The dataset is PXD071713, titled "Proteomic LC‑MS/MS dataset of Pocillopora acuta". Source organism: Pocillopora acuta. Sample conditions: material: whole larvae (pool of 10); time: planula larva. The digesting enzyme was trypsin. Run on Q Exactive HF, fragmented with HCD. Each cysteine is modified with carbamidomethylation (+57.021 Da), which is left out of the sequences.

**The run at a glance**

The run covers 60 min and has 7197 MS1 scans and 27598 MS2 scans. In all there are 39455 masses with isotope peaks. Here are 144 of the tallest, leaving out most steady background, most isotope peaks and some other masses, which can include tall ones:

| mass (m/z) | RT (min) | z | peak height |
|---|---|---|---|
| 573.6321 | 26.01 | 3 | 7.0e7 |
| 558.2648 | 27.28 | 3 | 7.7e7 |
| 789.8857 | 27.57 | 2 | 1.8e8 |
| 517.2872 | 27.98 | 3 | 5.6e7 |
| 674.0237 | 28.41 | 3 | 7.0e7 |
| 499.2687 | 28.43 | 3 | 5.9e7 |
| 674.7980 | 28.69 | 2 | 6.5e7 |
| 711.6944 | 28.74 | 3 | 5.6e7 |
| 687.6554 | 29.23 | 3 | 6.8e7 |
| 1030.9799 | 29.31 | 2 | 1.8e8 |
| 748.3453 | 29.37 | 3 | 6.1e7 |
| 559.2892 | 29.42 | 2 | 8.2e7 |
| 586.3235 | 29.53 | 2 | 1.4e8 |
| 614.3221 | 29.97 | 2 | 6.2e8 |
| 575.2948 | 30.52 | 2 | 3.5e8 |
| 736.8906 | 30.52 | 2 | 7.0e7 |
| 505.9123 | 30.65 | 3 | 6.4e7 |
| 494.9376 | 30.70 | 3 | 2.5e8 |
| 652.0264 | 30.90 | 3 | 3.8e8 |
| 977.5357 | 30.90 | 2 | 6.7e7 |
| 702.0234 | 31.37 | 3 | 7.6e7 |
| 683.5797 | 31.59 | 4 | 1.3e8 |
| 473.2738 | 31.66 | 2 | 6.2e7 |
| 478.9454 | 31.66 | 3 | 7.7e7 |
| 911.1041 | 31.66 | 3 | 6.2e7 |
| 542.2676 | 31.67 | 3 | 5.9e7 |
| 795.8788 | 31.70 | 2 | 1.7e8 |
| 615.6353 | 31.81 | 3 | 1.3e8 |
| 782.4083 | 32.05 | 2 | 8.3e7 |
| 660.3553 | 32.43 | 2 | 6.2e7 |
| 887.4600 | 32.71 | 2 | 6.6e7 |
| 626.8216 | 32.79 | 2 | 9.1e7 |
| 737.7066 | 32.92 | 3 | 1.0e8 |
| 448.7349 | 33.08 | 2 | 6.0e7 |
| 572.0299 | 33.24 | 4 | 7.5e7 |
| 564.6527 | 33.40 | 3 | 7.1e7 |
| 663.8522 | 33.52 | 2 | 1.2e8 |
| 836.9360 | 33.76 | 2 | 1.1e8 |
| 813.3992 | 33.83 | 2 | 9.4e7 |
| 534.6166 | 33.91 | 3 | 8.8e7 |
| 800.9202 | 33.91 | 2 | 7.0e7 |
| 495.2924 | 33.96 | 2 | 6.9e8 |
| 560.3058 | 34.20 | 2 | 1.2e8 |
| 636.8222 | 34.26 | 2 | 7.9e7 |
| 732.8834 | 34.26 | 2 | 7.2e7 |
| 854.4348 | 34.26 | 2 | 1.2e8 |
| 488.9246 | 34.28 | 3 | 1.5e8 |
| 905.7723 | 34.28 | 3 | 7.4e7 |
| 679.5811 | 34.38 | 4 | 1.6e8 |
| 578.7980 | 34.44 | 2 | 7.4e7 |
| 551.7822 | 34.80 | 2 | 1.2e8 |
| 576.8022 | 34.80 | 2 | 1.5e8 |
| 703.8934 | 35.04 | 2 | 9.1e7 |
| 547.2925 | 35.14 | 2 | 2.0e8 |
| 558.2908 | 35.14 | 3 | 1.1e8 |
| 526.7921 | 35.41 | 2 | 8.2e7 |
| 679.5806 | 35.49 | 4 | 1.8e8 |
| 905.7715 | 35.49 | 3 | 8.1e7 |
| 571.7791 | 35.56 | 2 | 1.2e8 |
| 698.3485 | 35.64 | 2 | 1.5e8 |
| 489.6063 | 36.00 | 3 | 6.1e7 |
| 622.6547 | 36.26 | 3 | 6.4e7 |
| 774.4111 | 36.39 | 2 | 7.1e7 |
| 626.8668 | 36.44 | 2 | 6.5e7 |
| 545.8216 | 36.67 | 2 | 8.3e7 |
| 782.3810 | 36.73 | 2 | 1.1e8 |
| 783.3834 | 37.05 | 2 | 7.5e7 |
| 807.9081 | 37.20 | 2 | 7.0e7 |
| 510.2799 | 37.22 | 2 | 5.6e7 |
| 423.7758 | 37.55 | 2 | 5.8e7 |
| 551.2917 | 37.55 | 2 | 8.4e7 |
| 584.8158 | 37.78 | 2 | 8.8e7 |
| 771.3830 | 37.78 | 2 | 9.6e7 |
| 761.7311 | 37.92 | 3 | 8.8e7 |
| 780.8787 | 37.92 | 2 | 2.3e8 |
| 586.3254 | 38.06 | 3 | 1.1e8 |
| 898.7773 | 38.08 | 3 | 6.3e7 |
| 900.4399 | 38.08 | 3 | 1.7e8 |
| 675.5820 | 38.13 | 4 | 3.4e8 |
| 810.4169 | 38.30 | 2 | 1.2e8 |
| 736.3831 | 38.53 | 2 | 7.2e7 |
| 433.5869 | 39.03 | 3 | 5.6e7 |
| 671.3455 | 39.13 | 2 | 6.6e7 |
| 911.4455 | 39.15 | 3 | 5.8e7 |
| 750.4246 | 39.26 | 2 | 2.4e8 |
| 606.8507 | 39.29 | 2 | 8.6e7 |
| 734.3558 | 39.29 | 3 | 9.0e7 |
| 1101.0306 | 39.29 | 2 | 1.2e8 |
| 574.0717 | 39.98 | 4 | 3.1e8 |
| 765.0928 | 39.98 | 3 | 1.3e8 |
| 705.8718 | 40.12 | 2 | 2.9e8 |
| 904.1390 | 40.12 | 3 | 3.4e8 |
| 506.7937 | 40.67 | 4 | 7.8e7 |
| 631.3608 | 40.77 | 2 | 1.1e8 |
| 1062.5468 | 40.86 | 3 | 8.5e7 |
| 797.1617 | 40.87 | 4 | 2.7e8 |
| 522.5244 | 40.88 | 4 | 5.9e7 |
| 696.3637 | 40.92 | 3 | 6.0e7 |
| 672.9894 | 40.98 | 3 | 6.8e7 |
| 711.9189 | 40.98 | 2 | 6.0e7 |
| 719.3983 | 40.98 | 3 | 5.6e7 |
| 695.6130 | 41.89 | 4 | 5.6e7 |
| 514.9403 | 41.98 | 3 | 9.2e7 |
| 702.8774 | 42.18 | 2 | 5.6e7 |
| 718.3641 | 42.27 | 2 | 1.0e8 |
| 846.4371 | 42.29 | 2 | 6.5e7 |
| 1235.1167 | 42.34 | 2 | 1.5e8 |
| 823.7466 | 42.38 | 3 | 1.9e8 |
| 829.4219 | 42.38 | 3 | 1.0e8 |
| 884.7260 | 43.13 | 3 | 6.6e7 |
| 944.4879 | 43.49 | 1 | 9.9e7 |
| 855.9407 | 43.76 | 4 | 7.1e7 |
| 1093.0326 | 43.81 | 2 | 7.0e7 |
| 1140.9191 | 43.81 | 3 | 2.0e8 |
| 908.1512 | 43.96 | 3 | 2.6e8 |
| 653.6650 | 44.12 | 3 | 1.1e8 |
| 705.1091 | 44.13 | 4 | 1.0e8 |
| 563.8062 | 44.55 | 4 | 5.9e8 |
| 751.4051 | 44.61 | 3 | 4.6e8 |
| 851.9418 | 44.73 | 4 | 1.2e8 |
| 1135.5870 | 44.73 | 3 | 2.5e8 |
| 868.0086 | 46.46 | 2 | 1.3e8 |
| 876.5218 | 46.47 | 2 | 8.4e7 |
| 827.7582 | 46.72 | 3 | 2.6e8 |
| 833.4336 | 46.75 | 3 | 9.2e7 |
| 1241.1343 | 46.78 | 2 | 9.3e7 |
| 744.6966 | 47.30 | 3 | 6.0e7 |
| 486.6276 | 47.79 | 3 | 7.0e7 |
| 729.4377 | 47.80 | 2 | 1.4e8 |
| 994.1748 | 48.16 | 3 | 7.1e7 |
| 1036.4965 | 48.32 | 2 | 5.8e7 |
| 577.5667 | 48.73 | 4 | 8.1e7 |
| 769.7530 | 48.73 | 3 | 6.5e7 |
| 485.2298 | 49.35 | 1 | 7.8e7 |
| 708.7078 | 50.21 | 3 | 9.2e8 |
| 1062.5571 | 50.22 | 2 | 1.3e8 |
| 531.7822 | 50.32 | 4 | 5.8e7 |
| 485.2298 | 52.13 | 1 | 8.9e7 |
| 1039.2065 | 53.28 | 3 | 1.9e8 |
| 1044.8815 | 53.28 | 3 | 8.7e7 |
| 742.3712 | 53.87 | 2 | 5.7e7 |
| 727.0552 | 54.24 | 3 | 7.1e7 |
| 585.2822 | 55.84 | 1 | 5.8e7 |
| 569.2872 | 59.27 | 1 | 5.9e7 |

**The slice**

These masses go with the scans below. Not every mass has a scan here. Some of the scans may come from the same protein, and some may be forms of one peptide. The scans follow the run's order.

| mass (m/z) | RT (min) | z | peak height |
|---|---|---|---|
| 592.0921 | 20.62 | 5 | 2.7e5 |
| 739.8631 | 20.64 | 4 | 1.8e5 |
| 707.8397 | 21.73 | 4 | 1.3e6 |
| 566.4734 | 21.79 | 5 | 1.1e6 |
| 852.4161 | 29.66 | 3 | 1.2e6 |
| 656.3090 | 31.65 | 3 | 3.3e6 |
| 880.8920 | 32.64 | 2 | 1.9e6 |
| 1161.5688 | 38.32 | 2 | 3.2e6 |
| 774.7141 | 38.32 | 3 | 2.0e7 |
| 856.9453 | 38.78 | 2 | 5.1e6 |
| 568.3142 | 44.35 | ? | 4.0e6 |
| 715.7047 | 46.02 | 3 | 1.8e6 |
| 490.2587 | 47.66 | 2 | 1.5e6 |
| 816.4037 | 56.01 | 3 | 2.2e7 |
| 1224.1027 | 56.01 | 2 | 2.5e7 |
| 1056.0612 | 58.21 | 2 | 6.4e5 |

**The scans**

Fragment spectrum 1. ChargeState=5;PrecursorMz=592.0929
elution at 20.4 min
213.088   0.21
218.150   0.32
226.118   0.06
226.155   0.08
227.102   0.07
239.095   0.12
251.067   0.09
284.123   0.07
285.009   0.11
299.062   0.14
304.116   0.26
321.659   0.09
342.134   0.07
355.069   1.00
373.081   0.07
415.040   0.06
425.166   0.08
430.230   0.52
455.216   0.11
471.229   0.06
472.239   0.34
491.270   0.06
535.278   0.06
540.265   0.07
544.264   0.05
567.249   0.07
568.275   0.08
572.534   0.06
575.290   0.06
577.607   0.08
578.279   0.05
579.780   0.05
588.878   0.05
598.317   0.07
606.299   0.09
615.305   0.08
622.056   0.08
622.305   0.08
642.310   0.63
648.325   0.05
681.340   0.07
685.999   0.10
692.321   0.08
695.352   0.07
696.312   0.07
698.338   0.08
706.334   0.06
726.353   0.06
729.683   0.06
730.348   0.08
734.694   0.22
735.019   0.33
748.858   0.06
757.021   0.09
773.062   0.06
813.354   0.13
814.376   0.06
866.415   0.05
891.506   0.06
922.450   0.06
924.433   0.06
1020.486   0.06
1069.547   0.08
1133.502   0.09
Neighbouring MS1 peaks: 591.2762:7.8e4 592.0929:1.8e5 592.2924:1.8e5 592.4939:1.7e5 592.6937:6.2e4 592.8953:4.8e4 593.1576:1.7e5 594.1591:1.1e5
First choice: KIDDPEDKKPEDWDKPQHIPDPDAK - 90%
Assigned peaks: y2 (218.150); internal PDA (284.123); y6^2 (321.659); internal PDPD (425.166); y4 (430.230); b4-17 (455.216); b8^2 (471.229); b4 (472.239); internal KPQH (491.270); b9^2 (535.278); b10-17^2 (575.290); internal PEDKK (598.317); y6 (642.310); b11^2 (648.325); b6 (698.338); b18^3 (734.694); b7 (813.354); b8-17 (924.433); b9 (1069.547)

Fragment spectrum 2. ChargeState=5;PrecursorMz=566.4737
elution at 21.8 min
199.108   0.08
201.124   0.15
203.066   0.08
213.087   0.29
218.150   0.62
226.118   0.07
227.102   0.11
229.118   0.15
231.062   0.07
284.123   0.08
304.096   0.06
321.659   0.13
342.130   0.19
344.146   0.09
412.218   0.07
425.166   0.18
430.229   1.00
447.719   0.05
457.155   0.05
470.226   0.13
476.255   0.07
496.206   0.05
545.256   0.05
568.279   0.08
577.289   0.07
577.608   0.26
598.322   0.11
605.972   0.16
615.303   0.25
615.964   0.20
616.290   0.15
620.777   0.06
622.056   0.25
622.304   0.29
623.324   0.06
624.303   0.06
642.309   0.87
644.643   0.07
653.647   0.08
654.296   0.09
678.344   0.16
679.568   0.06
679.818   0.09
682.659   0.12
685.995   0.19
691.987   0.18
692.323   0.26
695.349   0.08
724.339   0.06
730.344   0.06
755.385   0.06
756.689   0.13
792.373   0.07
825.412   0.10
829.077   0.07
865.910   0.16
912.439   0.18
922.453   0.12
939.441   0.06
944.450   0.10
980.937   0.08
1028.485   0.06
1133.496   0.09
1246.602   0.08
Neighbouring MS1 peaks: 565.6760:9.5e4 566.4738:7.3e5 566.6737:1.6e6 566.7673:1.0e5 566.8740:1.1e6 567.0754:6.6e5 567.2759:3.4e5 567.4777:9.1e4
Against scan 1, this peptide measures about 128.10 Da lighter. Shared peaks include that scan's y2, y4, y6 and y6^2. Shifted by that mass, divided by the ion's charge: that scan's b4 to 344.146 (b3 here), b18^3 to 691.987 (b17^3 here).
First choice: IDDPEDKKPEDWDKPQHIPDPDAK - 90%
Assigned peaks: a2 (201.124); y2 (218.150); b2 (229.118); internal PDA (284.123); y6^2 (321.659); internal DPE (342.130); b3 (344.146); y4-18 (412.218); internal PDPD (425.166); y4 (430.229); internal DDPE (457.155); internal PEDK (470.226); internal PDPDA (496.206); y5 (545.256); internal PEDKK (598.322); y6-18 (624.303); y6 (642.309); b17^3 (691.987); b17^3 13C (692.323); y21^3 (829.077); y16^2 (944.450)

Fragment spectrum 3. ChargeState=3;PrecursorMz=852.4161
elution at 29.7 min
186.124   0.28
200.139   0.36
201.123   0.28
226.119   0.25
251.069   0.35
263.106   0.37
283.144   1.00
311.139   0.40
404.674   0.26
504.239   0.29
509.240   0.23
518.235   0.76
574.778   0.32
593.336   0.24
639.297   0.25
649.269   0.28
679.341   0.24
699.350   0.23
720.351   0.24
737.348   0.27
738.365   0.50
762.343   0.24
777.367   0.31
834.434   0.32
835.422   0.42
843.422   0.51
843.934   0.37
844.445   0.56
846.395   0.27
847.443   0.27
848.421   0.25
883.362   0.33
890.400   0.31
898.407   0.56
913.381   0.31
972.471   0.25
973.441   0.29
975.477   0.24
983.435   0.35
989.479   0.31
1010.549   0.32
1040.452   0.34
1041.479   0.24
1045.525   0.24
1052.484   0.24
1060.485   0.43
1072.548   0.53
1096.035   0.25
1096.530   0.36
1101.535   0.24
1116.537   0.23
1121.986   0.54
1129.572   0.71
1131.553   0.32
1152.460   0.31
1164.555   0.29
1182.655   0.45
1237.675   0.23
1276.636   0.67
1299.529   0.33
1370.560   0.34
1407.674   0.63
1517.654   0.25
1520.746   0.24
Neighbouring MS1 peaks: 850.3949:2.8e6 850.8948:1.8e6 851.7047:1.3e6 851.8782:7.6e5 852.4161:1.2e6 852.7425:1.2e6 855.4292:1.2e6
First choice: NIHGDTPYHIMFGPDICGPGTKK - 90%
Assigned peaks: a2 (200.139); b6-17^2 (311.139); b9^2 (518.235); b10^2 (574.778); b8 (898.407); y10 (1072.548); y20^2 (1096.035); y20^2 13C (1096.530); y11 (1129.572); y21^2 (1164.555); y12 (1276.636); y13 (1407.674); y14 (1520.746)

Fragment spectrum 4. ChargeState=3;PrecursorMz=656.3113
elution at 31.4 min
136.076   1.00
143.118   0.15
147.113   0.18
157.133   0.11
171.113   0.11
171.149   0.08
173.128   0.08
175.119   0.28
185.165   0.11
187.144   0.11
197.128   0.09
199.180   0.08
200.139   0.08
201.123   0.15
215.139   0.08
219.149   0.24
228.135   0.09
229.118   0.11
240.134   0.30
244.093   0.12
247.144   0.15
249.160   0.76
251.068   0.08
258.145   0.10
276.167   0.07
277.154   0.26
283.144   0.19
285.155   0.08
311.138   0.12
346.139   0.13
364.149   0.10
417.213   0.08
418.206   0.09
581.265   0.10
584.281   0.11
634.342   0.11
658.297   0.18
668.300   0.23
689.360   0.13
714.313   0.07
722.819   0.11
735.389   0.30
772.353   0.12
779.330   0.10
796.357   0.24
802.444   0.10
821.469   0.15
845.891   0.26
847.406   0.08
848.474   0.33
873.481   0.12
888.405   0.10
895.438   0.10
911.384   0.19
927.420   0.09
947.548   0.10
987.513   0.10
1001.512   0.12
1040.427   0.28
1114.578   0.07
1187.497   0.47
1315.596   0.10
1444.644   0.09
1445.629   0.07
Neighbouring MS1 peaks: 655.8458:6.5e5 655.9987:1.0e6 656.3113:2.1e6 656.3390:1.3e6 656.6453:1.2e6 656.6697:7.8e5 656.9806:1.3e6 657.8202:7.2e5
First choice: IYFVEKFEDQSYQDR - 99%
Assigned peaks: immonium Y (136.076); y1 (175.119); internal VE-28 (201.123); internal FV-28 (219.149); internal VE (229.118); internal EK-18 (240.134); internal DQ (244.093); internal FV (247.144); a2 (249.160); internal EK (258.145); b2 (277.154); internal YF-28 (283.144); internal YF (311.138); y3 (418.206); y4 (581.265); y10^2 (658.297); y5 (668.300); y11-17^2 (714.313); y11^2 (722.819); y12^2 (772.353); y6-17 (779.330); y6 (796.357); y13^2 (845.891); y7 (911.384); y14^2 (927.420); y8 (1040.427); y9 (1187.497); y10 (1315.596); y11 (1444.644)

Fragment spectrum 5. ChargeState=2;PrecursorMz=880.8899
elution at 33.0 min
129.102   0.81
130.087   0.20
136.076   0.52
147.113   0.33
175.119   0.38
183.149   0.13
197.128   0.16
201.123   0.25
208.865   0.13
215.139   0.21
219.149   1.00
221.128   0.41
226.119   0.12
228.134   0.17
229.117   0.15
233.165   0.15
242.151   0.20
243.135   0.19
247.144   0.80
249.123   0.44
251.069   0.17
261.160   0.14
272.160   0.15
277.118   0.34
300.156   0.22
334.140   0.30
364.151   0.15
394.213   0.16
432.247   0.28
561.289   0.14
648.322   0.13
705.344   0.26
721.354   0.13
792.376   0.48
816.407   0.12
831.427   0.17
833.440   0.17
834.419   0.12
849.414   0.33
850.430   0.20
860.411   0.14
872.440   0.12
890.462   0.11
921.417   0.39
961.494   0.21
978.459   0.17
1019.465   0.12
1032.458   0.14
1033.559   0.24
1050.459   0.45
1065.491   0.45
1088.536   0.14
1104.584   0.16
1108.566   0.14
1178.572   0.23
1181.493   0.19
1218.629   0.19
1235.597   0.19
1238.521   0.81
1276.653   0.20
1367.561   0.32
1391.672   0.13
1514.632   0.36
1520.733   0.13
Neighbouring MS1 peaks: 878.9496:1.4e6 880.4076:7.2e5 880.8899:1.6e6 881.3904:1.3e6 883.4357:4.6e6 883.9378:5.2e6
First choice: FVFEGMEESGSEGLDK - 99%
Assigned peaks: y1-18 (129.102); y1-17 (130.087); y1 (147.113); a2 (219.149); b2 (247.144); internal EGL (300.156); internal FEG (334.140); b3 (394.213); y4 (432.247); y5 (561.289); y6 (648.322); y7 (705.344); y8 (792.376); y9 (921.417); y10-18 (1032.458); y10 (1050.459); y11 (1181.493); y12 (1238.521); y13 (1367.561); y14 (1514.632)

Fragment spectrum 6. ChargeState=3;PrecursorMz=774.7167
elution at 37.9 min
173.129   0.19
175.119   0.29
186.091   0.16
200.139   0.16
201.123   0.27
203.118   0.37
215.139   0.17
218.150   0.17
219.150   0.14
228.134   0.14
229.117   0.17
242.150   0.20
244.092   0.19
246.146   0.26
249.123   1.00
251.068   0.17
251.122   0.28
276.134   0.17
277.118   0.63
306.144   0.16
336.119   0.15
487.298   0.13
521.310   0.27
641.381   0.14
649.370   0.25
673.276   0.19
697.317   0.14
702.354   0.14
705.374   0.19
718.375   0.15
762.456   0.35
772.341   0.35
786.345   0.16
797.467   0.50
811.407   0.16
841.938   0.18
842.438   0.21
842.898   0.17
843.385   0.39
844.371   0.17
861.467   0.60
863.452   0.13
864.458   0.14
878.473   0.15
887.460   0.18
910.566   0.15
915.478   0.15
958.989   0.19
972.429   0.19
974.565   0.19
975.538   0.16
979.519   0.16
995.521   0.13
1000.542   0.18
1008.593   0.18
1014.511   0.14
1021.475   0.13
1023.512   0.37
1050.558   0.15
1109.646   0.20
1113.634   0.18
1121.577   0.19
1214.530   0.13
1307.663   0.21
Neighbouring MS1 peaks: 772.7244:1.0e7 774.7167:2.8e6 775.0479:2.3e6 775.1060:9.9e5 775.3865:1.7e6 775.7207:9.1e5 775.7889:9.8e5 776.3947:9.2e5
First choice: FEESFSNEDKTFVIQFQVK - 99%
Assigned peaks: a2 (249.123); b2 (277.118); y4 (521.310); y5 (649.370); y6 (762.456); b13-17^2 (772.341); y14^2 (841.938); y14^2 13C (842.438); y15^2 (915.478); y16^2 (958.989); y8 (1008.593); y17-18^2 (1014.511); y17^2 (1023.512); y9 (1109.646)
Likely interfering peptide: DYGVLLEDQGVALR, charge 2, m/z 774.41; its peaks: y1 (175.119); b3 (336.119); y8 (887.460); y9 (1000.542); y10 (1113.634)

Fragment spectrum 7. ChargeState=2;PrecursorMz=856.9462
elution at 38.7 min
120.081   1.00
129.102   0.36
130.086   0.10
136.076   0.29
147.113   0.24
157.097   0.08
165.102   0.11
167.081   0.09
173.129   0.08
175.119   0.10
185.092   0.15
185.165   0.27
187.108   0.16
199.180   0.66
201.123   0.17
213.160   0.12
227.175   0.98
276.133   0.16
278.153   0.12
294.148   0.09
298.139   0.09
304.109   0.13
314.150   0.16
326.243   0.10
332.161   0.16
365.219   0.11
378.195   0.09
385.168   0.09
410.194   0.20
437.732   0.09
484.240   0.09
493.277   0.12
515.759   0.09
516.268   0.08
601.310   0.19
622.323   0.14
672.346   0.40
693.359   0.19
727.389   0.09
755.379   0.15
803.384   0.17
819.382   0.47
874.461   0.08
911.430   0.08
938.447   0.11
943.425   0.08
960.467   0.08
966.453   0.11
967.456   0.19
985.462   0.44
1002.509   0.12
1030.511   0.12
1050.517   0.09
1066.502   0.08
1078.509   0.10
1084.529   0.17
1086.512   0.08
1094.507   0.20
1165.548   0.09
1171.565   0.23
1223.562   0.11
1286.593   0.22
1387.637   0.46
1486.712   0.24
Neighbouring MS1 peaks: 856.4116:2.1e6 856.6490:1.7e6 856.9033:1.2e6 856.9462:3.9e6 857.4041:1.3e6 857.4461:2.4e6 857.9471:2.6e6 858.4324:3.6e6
First choice: ILVTDSVEYAEQFAK - 99%
Assigned peaks: immonium F (120.081); y1-18 (129.102); y1-17 (130.086); immonium Y (136.076); y1 (147.113); internal LV-28 (185.165); internal SV (187.108); a2 (199.180); y2-17 (201.123); internal LV (213.160); b2 (227.175); internal QF (276.133); b3 (326.243); y3 (365.219); y4 (493.277); y5 (622.323); y6 (693.359); y8-18 (967.456); y8 (985.462); b9-18 (1002.509); y9 (1084.529); y10 (1171.565); y11 (1286.593); y12 (1387.637); y13 (1486.712)

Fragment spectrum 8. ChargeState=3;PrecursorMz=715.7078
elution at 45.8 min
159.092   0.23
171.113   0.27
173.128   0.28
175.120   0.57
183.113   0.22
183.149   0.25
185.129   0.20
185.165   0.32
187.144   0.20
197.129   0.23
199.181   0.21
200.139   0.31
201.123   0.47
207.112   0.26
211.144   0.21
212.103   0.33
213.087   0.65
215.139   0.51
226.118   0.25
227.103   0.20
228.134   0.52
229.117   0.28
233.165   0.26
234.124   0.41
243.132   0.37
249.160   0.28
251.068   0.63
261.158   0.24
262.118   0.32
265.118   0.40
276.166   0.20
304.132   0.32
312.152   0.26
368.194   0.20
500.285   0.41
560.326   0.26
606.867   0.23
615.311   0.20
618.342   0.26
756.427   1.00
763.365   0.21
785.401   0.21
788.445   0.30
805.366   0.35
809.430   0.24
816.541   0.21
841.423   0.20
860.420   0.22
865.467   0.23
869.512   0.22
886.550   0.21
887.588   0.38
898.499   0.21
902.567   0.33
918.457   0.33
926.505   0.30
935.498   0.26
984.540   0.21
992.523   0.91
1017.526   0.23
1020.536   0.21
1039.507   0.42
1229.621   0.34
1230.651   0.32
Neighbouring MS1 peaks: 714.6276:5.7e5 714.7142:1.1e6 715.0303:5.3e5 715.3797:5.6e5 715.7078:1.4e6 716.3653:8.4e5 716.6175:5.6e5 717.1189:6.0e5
First choice: LYKYDDIGAIGFDLWQVK selected as M+1 - 70%
Assigned peaks: immonium W (159.092); a2 (249.160); y4 (560.326); y6 (788.445); y7-17 (918.457); y7 (935.498); y8 (992.523); b9 (1039.507)

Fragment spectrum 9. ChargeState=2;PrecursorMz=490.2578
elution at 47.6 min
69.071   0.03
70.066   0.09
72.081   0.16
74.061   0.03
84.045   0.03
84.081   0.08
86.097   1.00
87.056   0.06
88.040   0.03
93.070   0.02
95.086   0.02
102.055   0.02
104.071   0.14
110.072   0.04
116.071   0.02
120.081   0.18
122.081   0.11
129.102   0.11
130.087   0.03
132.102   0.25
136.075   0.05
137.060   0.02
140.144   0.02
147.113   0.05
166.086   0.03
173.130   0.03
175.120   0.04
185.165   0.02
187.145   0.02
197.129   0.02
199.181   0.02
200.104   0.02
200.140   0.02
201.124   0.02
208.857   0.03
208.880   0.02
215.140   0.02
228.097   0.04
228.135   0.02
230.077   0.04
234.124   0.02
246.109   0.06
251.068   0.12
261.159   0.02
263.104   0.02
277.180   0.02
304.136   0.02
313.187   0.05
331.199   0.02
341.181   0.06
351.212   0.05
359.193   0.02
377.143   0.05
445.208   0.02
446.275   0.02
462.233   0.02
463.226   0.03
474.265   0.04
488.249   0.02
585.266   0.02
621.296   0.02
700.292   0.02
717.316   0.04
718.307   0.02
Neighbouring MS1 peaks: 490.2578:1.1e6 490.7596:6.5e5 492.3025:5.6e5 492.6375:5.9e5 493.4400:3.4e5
First choice: SGTIFDNIL - 98%
Assigned peaks: immonium T (74.061); immonium L/I (86.097); immonium N (87.056); immonium D (88.040); immonium F (120.081); y1 (132.102); internal TI-28 (187.145); internal TI-18 (197.129); internal NI-28 (200.140); internal TI (215.140); b3-18 (228.097); internal NI (228.135); internal DN (230.077); b3 (246.109); internal IF (261.159); internal FD (263.104); a4 (331.199); b4-18 (341.181); b4 (359.193); internal FDN (377.143); y4 (474.265); b5-18 (488.249); b6 (621.296); b7-18 (717.316); b7-17 (718.307)

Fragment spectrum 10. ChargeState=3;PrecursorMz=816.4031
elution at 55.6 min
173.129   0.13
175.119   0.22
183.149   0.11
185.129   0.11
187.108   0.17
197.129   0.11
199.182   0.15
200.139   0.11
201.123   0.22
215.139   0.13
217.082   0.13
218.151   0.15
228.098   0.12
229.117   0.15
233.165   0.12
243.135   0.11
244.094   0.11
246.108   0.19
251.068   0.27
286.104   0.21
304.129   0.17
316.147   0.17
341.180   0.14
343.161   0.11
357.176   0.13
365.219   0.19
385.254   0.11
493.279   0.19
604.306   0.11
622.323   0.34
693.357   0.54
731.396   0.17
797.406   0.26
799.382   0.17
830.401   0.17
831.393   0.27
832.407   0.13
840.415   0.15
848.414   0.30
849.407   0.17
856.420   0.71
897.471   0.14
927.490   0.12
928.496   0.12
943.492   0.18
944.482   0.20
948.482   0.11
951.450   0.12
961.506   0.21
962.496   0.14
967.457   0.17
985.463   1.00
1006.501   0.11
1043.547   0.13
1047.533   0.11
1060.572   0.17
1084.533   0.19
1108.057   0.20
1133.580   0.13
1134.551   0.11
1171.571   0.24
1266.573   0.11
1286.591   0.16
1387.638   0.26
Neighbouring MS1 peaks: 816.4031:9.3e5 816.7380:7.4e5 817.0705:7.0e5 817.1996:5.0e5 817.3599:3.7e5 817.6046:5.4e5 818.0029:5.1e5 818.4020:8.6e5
Relative to scan 7, this peptide measures about 734.31 Da heavier. Shared peaks include scan 7's y4, y5, y6, y8, y9, y10, y11 and y12. Shifted by that mass: that scan's b2 to 961.506 (b9 here), b3 to 1060.572 (b10 here).
First choice: SGTIFDNILVTDSVEYAEQFAK - 99%
Assigned peaks: internal SV (187.108); internal TI-18 (197.129); y2-18 (200.139); y2-17 (201.123); internal TI (215.139); internal TD (217.082); y2 (218.151); b3-18 (228.098); internal VE (229.117); b3 (246.108); b4-18 (341.180); internal DNI (343.161); y3 (365.219); y4 (493.279); y5-18 (604.306); y5 (622.323); y6 (693.357); b8-18 (830.401); b8-17 (831.393); b8 (848.414); y7 (856.420); b9-18 (943.492); b9-17 (944.482); b9 (961.506); y8-18 (967.457); y8 (985.463); b10-17 (1043.547); b10 (1060.572); y9 (1084.533); y10 (1171.571); y11 (1286.591); y12 (1387.638)

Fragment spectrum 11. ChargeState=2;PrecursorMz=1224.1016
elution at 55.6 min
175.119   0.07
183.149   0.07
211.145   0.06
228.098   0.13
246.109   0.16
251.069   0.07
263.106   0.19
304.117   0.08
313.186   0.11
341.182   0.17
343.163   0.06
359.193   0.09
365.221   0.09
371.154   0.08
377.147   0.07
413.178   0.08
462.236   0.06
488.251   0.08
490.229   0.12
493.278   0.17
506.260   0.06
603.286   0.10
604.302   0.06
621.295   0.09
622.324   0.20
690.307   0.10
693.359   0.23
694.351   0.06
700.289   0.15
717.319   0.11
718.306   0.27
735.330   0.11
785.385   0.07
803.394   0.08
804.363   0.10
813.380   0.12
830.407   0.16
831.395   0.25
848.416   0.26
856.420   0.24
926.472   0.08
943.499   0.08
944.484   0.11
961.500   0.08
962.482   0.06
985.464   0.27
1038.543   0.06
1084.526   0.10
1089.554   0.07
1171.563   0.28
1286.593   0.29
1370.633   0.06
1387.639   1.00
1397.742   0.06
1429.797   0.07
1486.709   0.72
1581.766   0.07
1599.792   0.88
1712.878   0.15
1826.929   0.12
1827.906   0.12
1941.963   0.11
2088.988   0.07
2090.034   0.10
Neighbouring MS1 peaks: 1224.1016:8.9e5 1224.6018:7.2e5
Same neutral mass as scan 10, at another charge and at about the same time. Shared peaks include that scan's y5, y6, y7, y8, y9, y10, y11 and y12.
First choice: SGTIFDNILVTDSVEYAEQFAK - 99%
Assigned peaks: b3-18 (228.098); b3 (246.109); internal TDS (304.117); b4-18 (341.182); internal DNI (343.163); b4 (359.193); y3 (365.221); internal FDN (377.147); b5-18 (488.251); internal IFDN (490.229); y4 (493.278); b5 (506.260); b6 (621.295); y5 (622.324); y6 (693.359); b7-18 (717.319); b7-17 (718.306); b7 (735.330); b8-18 (830.407); b8-17 (831.395); b8 (848.416); y7 (856.420); b9-18 (943.499); b9-17 (944.484); b9 (961.500); y17-18^2 (962.482); y8 (985.464); y9 (1084.526); y10 (1171.563); y11 (1286.593); y12 (1387.639); y13 (1486.709); y14 (1599.792); y15 (1712.878); y16 (1826.929); y17 (1941.963)

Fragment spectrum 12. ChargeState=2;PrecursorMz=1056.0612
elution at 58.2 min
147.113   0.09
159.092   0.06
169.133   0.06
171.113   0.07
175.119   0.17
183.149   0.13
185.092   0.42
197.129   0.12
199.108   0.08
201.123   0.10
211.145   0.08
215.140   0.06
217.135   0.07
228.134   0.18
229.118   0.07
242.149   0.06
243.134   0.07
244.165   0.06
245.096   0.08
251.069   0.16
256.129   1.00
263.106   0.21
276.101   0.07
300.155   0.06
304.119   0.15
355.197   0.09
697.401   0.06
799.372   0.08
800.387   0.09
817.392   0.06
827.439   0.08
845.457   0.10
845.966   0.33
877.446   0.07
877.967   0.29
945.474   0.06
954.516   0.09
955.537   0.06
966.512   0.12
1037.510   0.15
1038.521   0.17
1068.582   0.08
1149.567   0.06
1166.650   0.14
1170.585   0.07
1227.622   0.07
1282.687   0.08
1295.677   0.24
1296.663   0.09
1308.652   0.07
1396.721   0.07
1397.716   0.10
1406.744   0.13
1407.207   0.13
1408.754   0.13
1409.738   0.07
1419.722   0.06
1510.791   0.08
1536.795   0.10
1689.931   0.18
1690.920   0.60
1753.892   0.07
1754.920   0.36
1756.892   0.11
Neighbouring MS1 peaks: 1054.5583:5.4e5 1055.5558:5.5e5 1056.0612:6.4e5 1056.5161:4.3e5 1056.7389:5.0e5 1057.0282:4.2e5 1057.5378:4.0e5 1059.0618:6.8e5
First choice: not identified

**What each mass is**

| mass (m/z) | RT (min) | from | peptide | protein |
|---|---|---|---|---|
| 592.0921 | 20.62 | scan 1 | KIDDPEDKKPEDWDKPQHIPDPDAK | Calreticulin (A0A3M6TB88) |
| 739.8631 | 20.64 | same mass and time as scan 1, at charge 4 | KIDDPEDKKPEDWDKPQHIPDPDAK | Calreticulin (A0A3M6TB88) |
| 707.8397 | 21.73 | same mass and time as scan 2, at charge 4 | IDDPEDKKPEDWDKPQHIPDPDAK | Calreticulin (A0A3M6TB88) |
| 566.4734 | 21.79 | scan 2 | IDDPEDKKPEDWDKPQHIPDPDAK | Calreticulin (A0A3M6TB88) |
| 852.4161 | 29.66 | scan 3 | NIHGDTPYHIMFGPDICGPGTKK | Calreticulin (A0A3M6TB88) |
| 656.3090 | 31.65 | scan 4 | IYFVEKFEDQSYQDR | Calreticulin (A0A3M6TB88) |
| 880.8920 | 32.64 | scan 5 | FVFEGMEESGSEGLDK | Peptidase M20 dimerisation domain-containing protein (A0AAU9VWQ3) |
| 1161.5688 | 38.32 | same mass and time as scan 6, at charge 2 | FEESFSNEDKTFVIQFQVK | Calreticulin (A0A3M6TB88) |
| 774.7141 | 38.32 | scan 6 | FEESFSNEDKTFVIQFQVK | Calreticulin (A0A3M6TB88) |
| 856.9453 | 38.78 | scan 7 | ILVTDSVEYAEQFAK | Calreticulin (A0A3M6TB88) |
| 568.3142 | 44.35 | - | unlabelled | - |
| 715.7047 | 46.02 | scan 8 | LYKYDDIGAIGFDLWQVK selected as M+1 (uncertain) | Calreticulin (A0A3M6TB88), if the peptide is right |
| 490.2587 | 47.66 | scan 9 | SGTIFDNIL | Calreticulin (A0A3M6TB88) |
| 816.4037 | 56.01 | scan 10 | SGTIFDNILVTDSVEYAEQFAK | Calreticulin (A0A3M6TB88) |
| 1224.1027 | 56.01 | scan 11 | SGTIFDNILVTDSVEYAEQFAK | Calreticulin (A0A3M6TB88) |
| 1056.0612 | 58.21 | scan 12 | unlabelled | - |

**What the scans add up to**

- Scans 1, 2, 3, 4, 6, 7, 9, 10 and 11: 8 peptides of Calreticulin (pdam_00005910, A0A3M6TB88, Pocillopora damicornis). These scans cover residues 22-36, 82-100, 123-145, 226-250 and 325-346 of its 439 residues. Scan 8 may belong here too.